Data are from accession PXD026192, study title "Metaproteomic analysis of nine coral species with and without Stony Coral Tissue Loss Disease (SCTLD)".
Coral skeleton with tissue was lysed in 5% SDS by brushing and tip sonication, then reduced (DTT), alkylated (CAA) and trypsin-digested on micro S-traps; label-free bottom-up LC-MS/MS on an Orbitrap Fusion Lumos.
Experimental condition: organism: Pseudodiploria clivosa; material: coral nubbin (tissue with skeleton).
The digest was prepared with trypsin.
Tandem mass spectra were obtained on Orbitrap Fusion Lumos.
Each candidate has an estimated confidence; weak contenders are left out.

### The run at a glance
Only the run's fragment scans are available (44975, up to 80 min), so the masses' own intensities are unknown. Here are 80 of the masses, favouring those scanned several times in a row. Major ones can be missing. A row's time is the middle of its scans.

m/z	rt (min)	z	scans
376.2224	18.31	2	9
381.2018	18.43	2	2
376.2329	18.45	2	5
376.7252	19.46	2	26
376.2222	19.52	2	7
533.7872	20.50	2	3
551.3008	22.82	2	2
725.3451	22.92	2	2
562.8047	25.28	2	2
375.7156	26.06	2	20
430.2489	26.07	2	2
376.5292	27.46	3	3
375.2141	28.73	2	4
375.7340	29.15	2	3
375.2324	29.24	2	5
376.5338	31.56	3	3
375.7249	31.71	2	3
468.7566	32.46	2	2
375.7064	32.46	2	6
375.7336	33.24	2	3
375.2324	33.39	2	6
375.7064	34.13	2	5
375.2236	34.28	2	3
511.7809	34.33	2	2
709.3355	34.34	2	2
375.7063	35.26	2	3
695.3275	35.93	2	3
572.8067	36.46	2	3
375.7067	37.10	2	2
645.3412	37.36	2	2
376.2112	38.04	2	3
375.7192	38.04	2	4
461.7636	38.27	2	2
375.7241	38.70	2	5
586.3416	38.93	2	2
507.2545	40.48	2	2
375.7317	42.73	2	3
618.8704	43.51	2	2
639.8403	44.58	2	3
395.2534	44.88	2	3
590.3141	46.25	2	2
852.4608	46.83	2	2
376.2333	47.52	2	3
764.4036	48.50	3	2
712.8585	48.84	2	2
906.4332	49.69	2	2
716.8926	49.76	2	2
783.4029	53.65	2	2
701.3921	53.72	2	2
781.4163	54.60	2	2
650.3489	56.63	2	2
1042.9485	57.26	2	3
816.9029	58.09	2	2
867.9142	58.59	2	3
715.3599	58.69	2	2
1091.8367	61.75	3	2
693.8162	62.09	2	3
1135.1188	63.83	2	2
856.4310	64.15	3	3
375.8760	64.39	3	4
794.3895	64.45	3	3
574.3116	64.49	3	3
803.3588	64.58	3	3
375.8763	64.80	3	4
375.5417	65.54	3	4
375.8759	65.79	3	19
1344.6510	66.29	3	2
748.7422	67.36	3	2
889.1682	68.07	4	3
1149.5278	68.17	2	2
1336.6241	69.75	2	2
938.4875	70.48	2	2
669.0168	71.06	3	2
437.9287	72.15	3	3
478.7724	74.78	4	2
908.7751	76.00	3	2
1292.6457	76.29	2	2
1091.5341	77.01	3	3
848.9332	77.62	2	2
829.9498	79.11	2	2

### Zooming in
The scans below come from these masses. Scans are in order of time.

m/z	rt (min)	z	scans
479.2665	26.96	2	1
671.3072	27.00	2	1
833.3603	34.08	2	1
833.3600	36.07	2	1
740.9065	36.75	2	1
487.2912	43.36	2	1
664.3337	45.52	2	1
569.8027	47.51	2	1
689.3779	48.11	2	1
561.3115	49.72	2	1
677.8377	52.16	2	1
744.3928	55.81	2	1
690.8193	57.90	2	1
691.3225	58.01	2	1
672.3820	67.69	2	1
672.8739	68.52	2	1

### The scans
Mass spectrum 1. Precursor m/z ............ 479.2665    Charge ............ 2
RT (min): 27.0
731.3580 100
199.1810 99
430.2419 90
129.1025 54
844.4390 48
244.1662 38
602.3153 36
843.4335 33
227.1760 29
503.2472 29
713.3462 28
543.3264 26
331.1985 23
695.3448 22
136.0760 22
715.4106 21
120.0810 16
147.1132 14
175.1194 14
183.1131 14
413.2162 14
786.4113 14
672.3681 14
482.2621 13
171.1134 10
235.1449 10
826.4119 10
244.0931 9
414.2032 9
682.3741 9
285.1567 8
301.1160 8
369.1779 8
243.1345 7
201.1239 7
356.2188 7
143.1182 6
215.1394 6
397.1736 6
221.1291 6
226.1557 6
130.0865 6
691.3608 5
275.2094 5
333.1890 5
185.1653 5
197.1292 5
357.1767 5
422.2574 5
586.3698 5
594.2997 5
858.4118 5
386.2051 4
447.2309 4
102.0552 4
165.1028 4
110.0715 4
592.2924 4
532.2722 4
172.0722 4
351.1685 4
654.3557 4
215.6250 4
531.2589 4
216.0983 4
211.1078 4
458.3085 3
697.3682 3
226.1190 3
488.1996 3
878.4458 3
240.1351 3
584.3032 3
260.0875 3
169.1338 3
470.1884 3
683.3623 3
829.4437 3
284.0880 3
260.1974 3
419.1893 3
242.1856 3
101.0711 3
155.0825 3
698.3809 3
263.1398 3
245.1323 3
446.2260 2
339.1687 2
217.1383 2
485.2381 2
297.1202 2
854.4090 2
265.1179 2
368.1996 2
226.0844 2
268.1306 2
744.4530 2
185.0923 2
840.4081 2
Fragment matches:
imm. E 102.06
y1-18 129.10
y1-17 130.09
y1 147.11
int(SP) 185.09
a2 199.18
int(IE-28) 215.14
y2-18 226.16
b2 227.18
int(IE) 243.13
y2 244.17
int(GDS) 260.09
y3 331.20
b3 356.22
y7-18^2 357.18
y4 446.23
y5-18 485.24
y5 503.25
y6-18 584.30
y6 602.32
y7-18 713.35
y7 731.36
y8 844.44
Likeliest peptide: LIEVGDSPK (confidence 0.99)

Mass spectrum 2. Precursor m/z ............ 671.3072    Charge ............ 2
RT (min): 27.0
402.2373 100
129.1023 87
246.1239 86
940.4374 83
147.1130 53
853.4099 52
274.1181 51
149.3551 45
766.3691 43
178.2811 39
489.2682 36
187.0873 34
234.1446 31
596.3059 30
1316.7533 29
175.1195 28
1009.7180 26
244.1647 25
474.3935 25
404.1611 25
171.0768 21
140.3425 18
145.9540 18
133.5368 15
Fragment matches: none
Likeliest peptide: unknown

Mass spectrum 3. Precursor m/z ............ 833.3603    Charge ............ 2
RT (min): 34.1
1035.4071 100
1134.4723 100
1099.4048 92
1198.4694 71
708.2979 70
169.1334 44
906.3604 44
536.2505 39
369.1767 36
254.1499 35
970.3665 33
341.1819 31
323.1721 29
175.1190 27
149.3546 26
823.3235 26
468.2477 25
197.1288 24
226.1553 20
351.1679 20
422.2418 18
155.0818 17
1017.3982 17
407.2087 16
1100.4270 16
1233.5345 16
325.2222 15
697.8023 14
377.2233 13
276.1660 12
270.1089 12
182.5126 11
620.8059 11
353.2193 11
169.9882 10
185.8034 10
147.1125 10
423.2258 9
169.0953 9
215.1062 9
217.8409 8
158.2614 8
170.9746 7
Fragment matches:
int(GP) 155.08
int(PV-28) 169.13
y1 175.12
int(PV) 197.13
b2 215.11
int(GPV) 254.15
int(DGP) 270.11
y2 276.17
a4 341.18
b4-18 351.17
int(GPVV) 353.22
b4 369.18
y3 407.21
b5 468.25
y4 536.25
y12^2 697.80
y6 708.30
y7 823.32
y8-64 906.36
y8 970.37
y9-64 1035.41
y9 1099.40
y10-64 1134.47
y10 1198.47
Likeliest peptide: VDGPVVEM(ox)DGDEMTR (confidence 0.99)

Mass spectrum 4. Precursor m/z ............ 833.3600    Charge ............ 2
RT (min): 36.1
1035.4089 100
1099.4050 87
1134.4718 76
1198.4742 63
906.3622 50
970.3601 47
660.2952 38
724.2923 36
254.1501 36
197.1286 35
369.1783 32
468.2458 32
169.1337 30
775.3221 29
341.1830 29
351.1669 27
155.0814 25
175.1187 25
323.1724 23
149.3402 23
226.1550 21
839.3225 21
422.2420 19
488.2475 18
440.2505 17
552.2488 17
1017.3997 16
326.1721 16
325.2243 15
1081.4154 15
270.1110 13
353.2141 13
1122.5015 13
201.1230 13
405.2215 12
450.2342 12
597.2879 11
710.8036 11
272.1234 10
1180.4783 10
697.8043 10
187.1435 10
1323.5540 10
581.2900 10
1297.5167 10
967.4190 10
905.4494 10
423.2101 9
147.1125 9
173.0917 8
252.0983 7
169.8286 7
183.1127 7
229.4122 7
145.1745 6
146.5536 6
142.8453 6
Same precursor as scan 3, but 2 min later. A modification may sit on another residue here, which would move the fragments between the two sites. Recurring here: scan 3's b4, b5, y1, y8, y9, y10 and y12^2.
Fragment matches:
y1 175.12
int(GPV) 254.15
int(DGP) 270.11
b3 272.12
a4 341.18
b4-18 351.17
b4 369.18
y3 423.21
a5 440.25
b5-18 450.23
b5 468.25
y4-64 488.25
y4 552.25
y6-64 660.30
y12^2 697.80
y6 724.29
y14-17^2 775.32
y7 839.32
y8-64 906.36
y8 970.36
y9-64 1035.41
y9 1099.41
y10-64 1134.47
y10-18 1180.48
y10 1198.47
Likeliest peptide: VDGPVVEMDGDEM(ox)TR (confidence 0.99)

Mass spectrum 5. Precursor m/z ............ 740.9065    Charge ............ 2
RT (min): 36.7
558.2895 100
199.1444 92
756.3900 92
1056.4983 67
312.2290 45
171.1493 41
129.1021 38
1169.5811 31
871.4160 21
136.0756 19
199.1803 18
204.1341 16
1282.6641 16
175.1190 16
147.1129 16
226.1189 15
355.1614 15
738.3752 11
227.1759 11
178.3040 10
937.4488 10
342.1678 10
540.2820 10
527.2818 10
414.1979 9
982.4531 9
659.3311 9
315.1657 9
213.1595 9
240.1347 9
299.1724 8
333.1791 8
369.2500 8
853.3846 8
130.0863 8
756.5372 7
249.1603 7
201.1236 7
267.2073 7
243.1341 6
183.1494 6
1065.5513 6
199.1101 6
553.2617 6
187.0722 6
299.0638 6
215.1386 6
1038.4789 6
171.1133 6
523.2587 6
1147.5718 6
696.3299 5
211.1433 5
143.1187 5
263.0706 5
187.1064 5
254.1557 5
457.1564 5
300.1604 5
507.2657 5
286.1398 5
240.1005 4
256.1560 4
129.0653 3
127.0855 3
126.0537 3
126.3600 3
Fragment matches:
y1-18 129.10
y1-17 130.09
int(LG-28) 143.12
y1 147.11
int(LG) 171.11
a2 171.15
int(EG) 187.07
y2-17 187.11
int(PT) 199.11
b2 199.14
int(IL-28) 199.18
y2 204.13
int(VI) 213.16
int(PQ) 226.12
int(IL) 227.18
int(LGQ) 299.17
b3 312.23
y3-18 315.17
y3 333.18
int(PQE) 355.16
int(LGQD) 414.20
y5-18 540.28
int(PTPQE) 553.26
y5 558.29
y6 659.33
y7-18 738.38
y7 756.39
y8 871.42
y9-17 982.45
y10-18 1038.48
y10 1056.50
y11 1169.58
y12 1282.66
Likeliest peptide: VVILGQDPTPQEGK (confidence 0.99)

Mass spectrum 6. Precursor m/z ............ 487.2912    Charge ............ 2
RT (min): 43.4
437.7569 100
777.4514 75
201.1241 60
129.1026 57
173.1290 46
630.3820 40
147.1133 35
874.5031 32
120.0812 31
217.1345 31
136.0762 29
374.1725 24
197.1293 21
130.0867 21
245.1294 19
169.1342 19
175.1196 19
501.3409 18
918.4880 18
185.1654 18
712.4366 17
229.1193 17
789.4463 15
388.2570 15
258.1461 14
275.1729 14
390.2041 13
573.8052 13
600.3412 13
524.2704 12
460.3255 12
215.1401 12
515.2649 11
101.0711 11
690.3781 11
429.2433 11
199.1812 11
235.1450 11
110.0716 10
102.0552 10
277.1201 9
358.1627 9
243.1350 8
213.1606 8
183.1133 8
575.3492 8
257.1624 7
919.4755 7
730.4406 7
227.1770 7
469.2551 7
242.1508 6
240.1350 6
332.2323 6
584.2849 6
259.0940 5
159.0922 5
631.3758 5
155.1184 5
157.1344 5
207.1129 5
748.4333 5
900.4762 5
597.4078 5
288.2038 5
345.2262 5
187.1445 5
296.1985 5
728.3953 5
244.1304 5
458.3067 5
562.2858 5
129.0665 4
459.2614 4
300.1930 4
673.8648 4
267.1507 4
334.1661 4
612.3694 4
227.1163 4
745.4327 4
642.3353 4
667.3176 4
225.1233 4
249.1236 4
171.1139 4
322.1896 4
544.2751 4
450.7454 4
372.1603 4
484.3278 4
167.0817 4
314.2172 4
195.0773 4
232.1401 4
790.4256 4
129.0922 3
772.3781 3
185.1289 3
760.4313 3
Fragment matches:
imm. Q 101.07
imm. E 102.06
imm. F 120.08
y1-18 129.10
y1-17 130.09
y1 147.11
a2 169.13
b2 197.13
y2-18 257.16
y2-17 258.15
y2 275.17
int(PFE) 374.17
y3 388.26
int(FEL) 390.20
y7-17^2 429.24
y7^2 437.76
y4 501.34
int(PFELL) 600.34
y5-18 612.37
y5 630.38
int(PFELLQ) 728.40
y6-17 760.43
y6 777.45
y7 874.50
Likeliest peptide: VPFELLQK (confidence 0.99)

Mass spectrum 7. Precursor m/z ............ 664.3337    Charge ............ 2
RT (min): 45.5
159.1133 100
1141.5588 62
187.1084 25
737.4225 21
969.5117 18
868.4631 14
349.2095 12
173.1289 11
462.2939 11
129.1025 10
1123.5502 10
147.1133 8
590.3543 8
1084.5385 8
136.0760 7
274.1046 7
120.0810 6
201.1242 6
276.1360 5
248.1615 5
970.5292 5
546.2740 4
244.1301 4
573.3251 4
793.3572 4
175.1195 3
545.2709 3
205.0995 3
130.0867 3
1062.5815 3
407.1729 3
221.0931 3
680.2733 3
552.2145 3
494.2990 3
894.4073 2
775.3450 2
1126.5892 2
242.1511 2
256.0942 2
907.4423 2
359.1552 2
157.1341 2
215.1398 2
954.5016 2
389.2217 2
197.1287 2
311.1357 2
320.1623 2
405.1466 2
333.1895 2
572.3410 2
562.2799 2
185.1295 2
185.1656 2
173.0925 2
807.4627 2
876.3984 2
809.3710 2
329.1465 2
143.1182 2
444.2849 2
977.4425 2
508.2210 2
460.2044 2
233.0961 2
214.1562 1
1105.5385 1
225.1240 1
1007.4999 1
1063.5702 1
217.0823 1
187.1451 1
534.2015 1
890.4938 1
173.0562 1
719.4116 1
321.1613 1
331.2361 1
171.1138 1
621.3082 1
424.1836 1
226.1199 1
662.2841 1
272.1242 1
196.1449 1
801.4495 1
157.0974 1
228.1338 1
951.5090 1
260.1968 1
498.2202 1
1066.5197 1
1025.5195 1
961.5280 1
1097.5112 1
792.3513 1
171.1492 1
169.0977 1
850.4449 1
Fragment matches:
imm. F 120.08
y1-18 129.10
y1-17 130.09
y1 147.11
int(VG) 157.10
a2 159.11
b2-18 169.10
int(GD) 173.06
b2 187.11
int(LT-28) 187.15
int(LT-18) 197.13
int(TM-28) 205.10
int(QL-28) 214.16
int(LT) 215.14
int(DT) 217.08
b3-18 226.12
int(TM) 233.10
int(QL) 242.15
b3 244.13
y2 248.16
int(GDT-18) 256.09
int(VGD) 272.12
int(GDT) 274.10
int(FQ) 276.14
y3 349.21
b4 359.16
int(FQL) 389.22
int(GDTM) 405.15
int(MFQ) 407.17
y4-18 444.28
b5 460.20
y4 462.29
int(TMFQ) 508.22
y10-18^2 562.28
y5-18 572.34
y5-17 573.33
y5 590.35
y6-18 719.41
y6 737.42
y7-18 850.44
y7 868.46
y8-18 951.51
y8 969.51
y9-18 1066.52
y9 1084.54
y10-18 1123.55
y10 1141.56
Likeliest peptide: SVGDTMFQLTTK (confidence 0.99)
Likely interfering peptide: TVTAM(ox)DVVYALK, 2+, precursor 663.85. Ions: b2 201.12, y2 260.20, y3 331.24, y4 494.30, y7 807.46, y8 954.50, y10 1126.59

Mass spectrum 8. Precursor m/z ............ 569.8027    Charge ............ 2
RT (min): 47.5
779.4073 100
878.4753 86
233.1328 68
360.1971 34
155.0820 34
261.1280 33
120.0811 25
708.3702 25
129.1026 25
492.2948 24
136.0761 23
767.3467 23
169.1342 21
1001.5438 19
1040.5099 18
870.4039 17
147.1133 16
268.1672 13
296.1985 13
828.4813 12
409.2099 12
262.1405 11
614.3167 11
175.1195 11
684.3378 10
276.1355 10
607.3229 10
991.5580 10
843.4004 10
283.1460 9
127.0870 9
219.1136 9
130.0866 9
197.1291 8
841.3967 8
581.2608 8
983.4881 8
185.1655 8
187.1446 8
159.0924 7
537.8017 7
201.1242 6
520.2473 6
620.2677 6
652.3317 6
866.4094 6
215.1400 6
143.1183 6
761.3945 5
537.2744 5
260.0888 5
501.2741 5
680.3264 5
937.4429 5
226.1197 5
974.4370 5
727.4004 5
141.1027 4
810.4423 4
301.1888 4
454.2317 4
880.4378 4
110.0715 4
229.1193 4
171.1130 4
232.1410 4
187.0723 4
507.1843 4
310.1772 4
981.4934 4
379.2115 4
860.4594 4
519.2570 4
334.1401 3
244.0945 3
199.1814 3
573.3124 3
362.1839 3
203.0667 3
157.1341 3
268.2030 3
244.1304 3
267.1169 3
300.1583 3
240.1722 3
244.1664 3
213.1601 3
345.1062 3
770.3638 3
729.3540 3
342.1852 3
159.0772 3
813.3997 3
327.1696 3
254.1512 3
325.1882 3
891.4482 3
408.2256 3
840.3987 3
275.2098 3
Fragment matches:
imm. F 120.08
int(VA-28) 143.12
int(VA) 171.11
y1 175.12
int(LV-28) 185.17
b2-64 197.13
int(N(deam)L-28) 201.12
int(LV) 213.16
int(N(deam)L) 229.12
y2 232.14
a2 233.13
b2 261.13
b3-64 296.20
b3-18 342.19
b3 360.20
y3-17 362.18
y3 379.21
y4 492.29
prec-64^2 537.80
y5 607.32
y6 708.37
y7-18 761.39
y7 779.41
y8-18 860.46
y8 878.48
y9 991.56
Likeliest peptide: M(ox)LVATN(deam)LFGR (confidence 0.99)

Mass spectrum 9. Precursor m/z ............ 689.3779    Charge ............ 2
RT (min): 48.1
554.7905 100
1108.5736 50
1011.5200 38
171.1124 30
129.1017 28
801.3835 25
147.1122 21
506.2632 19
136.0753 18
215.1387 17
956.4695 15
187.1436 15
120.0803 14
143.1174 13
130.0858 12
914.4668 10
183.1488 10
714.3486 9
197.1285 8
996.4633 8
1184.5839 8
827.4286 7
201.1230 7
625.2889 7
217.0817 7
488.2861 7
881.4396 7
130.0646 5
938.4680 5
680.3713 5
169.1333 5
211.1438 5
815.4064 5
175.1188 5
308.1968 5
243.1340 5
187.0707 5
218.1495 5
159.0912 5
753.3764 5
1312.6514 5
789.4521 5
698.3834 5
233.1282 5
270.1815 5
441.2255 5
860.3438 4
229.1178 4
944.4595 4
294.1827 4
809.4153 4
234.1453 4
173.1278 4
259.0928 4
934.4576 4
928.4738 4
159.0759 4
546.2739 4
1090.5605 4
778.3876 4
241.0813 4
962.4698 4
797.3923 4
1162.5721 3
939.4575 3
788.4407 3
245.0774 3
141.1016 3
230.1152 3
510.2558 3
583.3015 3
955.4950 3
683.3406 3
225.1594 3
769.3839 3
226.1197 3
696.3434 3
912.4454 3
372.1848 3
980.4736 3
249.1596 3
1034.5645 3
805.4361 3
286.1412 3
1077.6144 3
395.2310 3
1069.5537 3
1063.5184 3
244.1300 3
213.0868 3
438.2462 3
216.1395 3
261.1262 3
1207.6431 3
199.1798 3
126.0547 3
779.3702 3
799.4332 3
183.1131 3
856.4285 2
Fragment matches:
imm. F 120.08
y1-18 129.10
y1-17 130.09
a2 143.12
y1 147.11
int(VP-28) 169.13
b2 171.11
int(IS-28) 173.13
int(IS-18) 183.11
int(PI-28) 183.15
int(VP) 197.13
int(IS) 201.12
int(PI) 211.14
b3 270.18
y2 294.18
int(PPI) 308.20
y3 395.23
y9^2 506.26
y10-17^2 546.27
y10^2 554.79
prec-18^2 680.37
y6-18 696.34
y6 714.35
y7 801.38
y8 914.47
y9 1011.52
y10-18 1090.56
y10 1108.57
y11 1207.64
Likeliest peptide: AVVPPISM(ox)ATTFK (confidence 0.99)

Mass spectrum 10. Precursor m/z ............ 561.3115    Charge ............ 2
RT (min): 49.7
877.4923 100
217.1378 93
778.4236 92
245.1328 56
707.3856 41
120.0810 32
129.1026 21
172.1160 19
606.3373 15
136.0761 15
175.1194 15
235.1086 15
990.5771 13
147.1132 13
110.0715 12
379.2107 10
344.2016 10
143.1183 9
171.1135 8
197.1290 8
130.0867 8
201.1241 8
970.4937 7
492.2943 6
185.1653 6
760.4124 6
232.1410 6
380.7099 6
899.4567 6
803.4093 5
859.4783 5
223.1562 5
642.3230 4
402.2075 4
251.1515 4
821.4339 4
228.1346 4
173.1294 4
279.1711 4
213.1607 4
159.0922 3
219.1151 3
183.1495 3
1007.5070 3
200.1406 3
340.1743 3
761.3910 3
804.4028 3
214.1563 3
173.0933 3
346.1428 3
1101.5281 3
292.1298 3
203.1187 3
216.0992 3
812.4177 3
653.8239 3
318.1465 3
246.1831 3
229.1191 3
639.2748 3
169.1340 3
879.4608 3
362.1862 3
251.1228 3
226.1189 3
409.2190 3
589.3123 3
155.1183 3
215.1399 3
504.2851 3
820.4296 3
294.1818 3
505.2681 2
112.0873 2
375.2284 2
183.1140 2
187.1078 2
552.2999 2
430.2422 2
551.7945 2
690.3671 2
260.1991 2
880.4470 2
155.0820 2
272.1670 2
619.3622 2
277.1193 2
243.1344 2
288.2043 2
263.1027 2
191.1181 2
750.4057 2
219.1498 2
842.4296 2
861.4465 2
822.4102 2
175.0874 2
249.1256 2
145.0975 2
Relative to scan 8, this peptide measures about 16.98 Da lighter. Shared peaks include scan 8's y1, y2, y3 and y4.
Fragment matches:
imm. R-17 112.09
imm. F 120.08
int(VA-28) 143.12
int(AT-28) 145.10
int(AT-18) 155.08
int(VA) 171.11
int(AT) 173.09
y1 175.12
int(LV-28) 185.17
int(NL-28) 200.14
int(LV) 213.16
int(TN) 216.10
a2 217.14
int(NL) 228.13
y2 232.14
b2 245.13
b3 344.20
y3-17 362.19
y3 379.21
y7-18^2 380.71
y8-18^2 430.24
y4 492.29
y5-17 589.31
y5 606.34
y6 707.39
y7-18 760.41
y7-17 761.39
y7 778.42
y8-18 859.48
y8 877.49
y9 990.58
Likeliest peptide: MLVATNLFGR (confidence 0.99)

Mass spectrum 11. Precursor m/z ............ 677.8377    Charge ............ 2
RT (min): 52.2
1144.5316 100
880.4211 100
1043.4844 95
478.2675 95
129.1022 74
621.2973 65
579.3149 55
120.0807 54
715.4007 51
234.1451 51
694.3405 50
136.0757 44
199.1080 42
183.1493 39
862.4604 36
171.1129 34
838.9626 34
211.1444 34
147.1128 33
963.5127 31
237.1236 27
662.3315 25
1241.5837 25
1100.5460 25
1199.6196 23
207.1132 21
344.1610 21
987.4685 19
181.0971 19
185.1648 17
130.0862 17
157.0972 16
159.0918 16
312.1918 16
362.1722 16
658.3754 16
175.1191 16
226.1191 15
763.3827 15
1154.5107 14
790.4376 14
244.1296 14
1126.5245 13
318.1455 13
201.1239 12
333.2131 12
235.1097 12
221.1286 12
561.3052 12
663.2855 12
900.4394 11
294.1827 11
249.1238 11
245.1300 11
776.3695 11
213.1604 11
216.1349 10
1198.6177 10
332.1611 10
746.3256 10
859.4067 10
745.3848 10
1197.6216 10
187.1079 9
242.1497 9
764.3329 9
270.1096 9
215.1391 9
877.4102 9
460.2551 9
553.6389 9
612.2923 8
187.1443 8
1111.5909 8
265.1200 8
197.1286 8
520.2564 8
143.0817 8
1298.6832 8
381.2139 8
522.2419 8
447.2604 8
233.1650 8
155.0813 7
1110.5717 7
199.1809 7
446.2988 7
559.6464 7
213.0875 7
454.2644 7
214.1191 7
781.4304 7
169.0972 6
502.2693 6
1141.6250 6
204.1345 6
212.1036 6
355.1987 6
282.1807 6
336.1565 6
Fragment matches:
imm. F 120.08
y1-18 129.10
y1-17 130.09
imm. Y 136.08
y1 147.11
imm. W 159.09
int(PT-28) 171.11
int(PT-18) 181.10
a2 183.15
int(PT) 199.11
int(FS-28) 207.11
b2 211.14
y2-18 216.13
y2 234.15
int(FS) 235.11
int(TY-28) 237.12
int(PF) 245.13
int(TY) 265.12
b3-18 294.18
b3 312.19
int(PFS) 332.16
int(PTY-18) 344.16
int(PTY) 362.17
y3 381.21
y4-18 460.26
y4 478.27
y8^2 522.24
y5-18 561.31
y5 579.31
y10-18^2 612.29
y10^2 621.30
y6 694.34
b6 776.37
b7-18 859.41
b7 877.41
y7 880.42
y8 1043.48
y9-18 1126.52
y9 1144.53
y10 1241.58
Likeliest peptide: LPTYWDTPFSK (confidence 0.99)

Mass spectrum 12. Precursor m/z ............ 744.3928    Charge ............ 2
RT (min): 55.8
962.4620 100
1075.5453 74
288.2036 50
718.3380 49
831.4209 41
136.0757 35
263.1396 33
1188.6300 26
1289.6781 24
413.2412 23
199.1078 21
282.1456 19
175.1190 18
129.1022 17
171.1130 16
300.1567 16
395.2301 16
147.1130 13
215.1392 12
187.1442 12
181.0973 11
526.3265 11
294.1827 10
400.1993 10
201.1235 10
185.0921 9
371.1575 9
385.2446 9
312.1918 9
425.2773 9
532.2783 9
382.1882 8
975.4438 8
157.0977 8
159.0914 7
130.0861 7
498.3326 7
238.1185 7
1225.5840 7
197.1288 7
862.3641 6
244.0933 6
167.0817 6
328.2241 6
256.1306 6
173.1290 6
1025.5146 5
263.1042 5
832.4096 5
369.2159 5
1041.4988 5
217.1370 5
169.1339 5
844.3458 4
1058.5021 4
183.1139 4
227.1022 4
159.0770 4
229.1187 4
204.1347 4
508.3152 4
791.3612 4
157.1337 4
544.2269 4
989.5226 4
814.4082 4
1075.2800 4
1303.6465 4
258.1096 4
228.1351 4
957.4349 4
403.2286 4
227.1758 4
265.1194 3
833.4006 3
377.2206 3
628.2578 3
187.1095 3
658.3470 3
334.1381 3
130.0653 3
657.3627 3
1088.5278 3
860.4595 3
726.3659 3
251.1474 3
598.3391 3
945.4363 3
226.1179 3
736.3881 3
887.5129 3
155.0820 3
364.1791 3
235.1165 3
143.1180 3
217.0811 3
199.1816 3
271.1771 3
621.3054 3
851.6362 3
Fragment matches: none
Likeliest peptide: unassigned

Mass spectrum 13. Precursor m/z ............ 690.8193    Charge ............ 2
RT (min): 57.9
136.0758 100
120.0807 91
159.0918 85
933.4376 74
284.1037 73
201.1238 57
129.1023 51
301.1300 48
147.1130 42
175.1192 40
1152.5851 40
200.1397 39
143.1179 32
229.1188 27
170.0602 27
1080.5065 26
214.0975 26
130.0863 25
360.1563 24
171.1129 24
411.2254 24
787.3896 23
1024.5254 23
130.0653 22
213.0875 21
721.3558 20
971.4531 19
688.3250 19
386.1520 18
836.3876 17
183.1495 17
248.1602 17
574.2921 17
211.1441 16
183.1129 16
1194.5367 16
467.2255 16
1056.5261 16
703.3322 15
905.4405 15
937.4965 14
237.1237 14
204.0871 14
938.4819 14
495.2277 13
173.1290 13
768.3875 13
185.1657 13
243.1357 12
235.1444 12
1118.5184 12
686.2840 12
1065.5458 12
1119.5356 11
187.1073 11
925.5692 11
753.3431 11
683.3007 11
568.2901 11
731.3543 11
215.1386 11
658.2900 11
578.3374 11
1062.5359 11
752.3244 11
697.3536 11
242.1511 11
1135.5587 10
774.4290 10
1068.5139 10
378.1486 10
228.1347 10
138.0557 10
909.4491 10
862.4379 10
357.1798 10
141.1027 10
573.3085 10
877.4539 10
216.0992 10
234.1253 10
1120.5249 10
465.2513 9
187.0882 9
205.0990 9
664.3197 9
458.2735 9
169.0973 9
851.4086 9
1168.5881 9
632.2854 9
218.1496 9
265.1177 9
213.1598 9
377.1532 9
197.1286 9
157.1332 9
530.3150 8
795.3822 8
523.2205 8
Fragment matches:
imm. F 120.08
y1-18 129.10
y1-17 130.09
imm. Y 136.08
y1 147.11
imm. W 159.09
y2 248.16
b2-17 284.10
b2 301.13
int(FPD) 360.16
y3 411.23
y7^2 467.23
int(PDFY) 523.22
y4 574.29
int(PDFYY) 686.28
y5 721.36
y6 836.39
y7 933.44
y8 1080.51
y9 1194.54
Likeliest peptide: WNFPDFYYTK (confidence 0.99)

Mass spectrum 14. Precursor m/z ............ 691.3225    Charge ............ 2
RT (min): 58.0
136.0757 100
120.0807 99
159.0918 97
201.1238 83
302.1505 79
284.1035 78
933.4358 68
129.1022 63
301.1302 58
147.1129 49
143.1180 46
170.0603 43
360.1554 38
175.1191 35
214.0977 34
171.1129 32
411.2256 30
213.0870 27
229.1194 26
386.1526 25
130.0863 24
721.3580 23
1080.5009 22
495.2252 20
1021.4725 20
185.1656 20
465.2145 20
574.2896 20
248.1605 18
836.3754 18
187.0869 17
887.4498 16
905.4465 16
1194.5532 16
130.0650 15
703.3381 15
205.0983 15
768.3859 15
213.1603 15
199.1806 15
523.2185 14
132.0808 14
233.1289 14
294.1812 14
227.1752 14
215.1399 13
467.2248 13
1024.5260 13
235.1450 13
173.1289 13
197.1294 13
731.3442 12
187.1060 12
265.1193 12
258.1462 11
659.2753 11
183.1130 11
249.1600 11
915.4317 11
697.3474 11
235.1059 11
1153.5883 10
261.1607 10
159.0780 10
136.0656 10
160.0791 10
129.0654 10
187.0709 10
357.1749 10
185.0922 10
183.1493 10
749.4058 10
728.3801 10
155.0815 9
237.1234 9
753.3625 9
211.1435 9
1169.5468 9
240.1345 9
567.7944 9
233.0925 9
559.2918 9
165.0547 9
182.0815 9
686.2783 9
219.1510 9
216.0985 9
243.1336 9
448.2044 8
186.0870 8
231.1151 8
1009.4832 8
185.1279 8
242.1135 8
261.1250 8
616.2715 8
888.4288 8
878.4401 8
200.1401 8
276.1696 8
Fragment matches:
imm. F 120.08
y1-18 129.10
y1-17 130.09
imm. Y 136.08
y1 147.11
imm. W 159.09
y2 248.16
b2-17 284.10
b2 301.13
int(FPD) 360.16
y3 411.23
b3 448.20
y7^2 467.22
int(PDFY) 523.22
y4 574.29
y5-18 703.34
y5 721.36
y6 836.38
y7-18 915.43
y7 933.44
y8 1080.50
y9 1194.55
Likeliest peptide: WNFPDFYYTK as its M+1 isotope (confidence 0.99)

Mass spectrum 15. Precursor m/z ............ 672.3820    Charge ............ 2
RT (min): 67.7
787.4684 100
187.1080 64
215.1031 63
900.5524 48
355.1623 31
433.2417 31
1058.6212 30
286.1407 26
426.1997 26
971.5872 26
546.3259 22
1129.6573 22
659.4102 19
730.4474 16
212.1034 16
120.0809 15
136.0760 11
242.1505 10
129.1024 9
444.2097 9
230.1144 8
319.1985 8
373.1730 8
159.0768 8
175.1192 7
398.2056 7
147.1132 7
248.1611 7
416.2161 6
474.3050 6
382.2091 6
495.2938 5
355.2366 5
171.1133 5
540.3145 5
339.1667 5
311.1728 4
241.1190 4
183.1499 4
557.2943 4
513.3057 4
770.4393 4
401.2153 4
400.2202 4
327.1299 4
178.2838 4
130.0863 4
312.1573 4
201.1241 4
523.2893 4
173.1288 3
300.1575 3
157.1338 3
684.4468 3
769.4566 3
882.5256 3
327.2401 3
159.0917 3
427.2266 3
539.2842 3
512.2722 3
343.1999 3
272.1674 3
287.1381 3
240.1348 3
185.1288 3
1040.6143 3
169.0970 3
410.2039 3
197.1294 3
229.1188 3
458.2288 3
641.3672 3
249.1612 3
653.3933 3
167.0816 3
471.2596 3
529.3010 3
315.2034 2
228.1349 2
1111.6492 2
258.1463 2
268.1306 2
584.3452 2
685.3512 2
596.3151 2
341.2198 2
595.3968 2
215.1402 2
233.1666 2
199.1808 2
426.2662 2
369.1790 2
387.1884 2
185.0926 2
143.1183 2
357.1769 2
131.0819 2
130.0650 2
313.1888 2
Fragment matches:
y1-18 129.10
y1-17 130.09
int(AS-28) 131.08
int(VA-28) 143.12
y1 147.11
int(AL-28) 157.13
int(AS) 159.08
int(VA) 171.11
int(AL) 185.13
a2 187.11
int(ASA-18) 212.10
b2 215.10
int(IN) 228.13
int(ASA) 230.11
int(ALG) 242.15
y2 248.16
a3 258.15
b3-18 268.13
b3 286.14
int(NAT) 287.14
int(ALGA) 313.19
y3 319.20
int(LIN) 341.22
int(ASAL) 343.20
b4-18 355.16
int(LGAL) 355.24
b4 373.17
int(INAT) 400.22
y4-17 416.22
b5-18 426.20
y4 433.24
b5 444.21
y5-17 529.30
b6-18 539.28
y5 546.33
b6 557.29
y6 659.41
b8 685.35
y7 730.45
y8-18 769.46
y8-17 770.44
y8 787.47
y9 900.55
y10 971.59
y11-18 1040.61
y11 1058.62
y12-18 1111.65
y12 1129.66
Likeliest peptide: DVASALGALINATK (confidence 0.99)

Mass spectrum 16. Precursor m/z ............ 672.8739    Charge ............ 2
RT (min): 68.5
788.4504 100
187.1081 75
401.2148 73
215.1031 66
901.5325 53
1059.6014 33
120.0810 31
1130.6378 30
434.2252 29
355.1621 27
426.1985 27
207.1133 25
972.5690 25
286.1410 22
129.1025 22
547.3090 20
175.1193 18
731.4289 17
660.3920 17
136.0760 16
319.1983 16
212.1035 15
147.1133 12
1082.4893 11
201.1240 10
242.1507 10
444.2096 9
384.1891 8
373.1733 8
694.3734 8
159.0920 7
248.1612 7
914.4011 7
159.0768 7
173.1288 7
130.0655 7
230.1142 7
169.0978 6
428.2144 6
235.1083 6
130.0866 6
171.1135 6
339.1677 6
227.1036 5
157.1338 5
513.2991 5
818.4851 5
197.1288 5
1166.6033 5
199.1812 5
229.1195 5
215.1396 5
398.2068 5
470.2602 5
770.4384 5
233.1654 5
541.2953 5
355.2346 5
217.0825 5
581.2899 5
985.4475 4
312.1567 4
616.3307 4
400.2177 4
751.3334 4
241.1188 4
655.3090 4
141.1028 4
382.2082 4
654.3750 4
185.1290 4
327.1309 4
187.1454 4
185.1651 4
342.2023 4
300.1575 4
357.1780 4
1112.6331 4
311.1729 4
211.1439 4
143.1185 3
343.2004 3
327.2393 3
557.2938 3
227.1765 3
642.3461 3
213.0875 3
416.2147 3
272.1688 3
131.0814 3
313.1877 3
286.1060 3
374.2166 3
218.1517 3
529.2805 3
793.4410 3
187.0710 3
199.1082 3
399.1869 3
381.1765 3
Relative to scan 15, the neutral mass is about 0.98 Da heavier. The peaks in common include that scan's b2, b3, b4, b5, b6, y1, y2 and y3. Moved by the same mass: that scan's y4 to 434.23, y5 to 547.31, y6 to 660.39, y7 to 731.43, y8 to 788.45.
Fragment matches:
y1-18 129.10
y1-17 130.09
int(AS-28) 131.08
int(VA-28) 143.12
y1 147.11
int(AL-28) 157.13
int(AS) 159.08
int(VA) 171.11
int(AL) 185.13
int(N(deam)A) 187.07
a2 187.11
int(LI-28) 199.18
int(IN(deam)-28) 201.12
int(ASA-18) 212.10
b2 215.10
int(LI) 227.18
int(IN(deam)) 229.12
int(ASA) 230.11
int(ALG) 242.15
y2 248.16
b3 286.14
int(IN(deam)A) 300.16
int(ALGA) 313.19
y3 319.20
int(LIN(deam)) 342.20
int(ASAL) 343.20
b4-18 355.16
int(LGAL) 355.23
b4 373.17
y4-18 416.21
b5-18 426.20
y4 434.23
b5 444.21
y5 547.31
b6 557.29
y6 660.39
y7 731.43
y8-18 770.44
y8 788.45
y9 901.53
y10 972.57
y11 1059.60
y12-18 1112.63
y12 1130.64
Likeliest peptide: DVASALGALIN(deam)ATK (confidence 0.99)

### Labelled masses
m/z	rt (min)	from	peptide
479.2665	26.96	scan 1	LIEVGDSPK
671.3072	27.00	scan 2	unknown
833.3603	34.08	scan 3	VDGPVVEM(ox)DGDEMTR
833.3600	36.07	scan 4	VDGPVVEMDGDEM(ox)TR
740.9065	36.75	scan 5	VVILGQDPTPQEGK
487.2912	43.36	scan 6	VPFELLQK
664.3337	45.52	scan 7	SVGDTMFQLTTK
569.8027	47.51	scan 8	M(ox)LVATN(deam)LFGR
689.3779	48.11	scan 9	AVVPPISM(ox)ATTFK
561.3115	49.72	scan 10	MLVATNLFGR
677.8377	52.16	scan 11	LPTYWDTPFSK
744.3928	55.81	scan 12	unknown
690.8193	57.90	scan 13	WNFPDFYYTK
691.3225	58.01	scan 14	WNFPDFYYTK as its M+1 isotope
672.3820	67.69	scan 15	DVASALGALINATK
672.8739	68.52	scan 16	DVASALGALIN(deam)ATK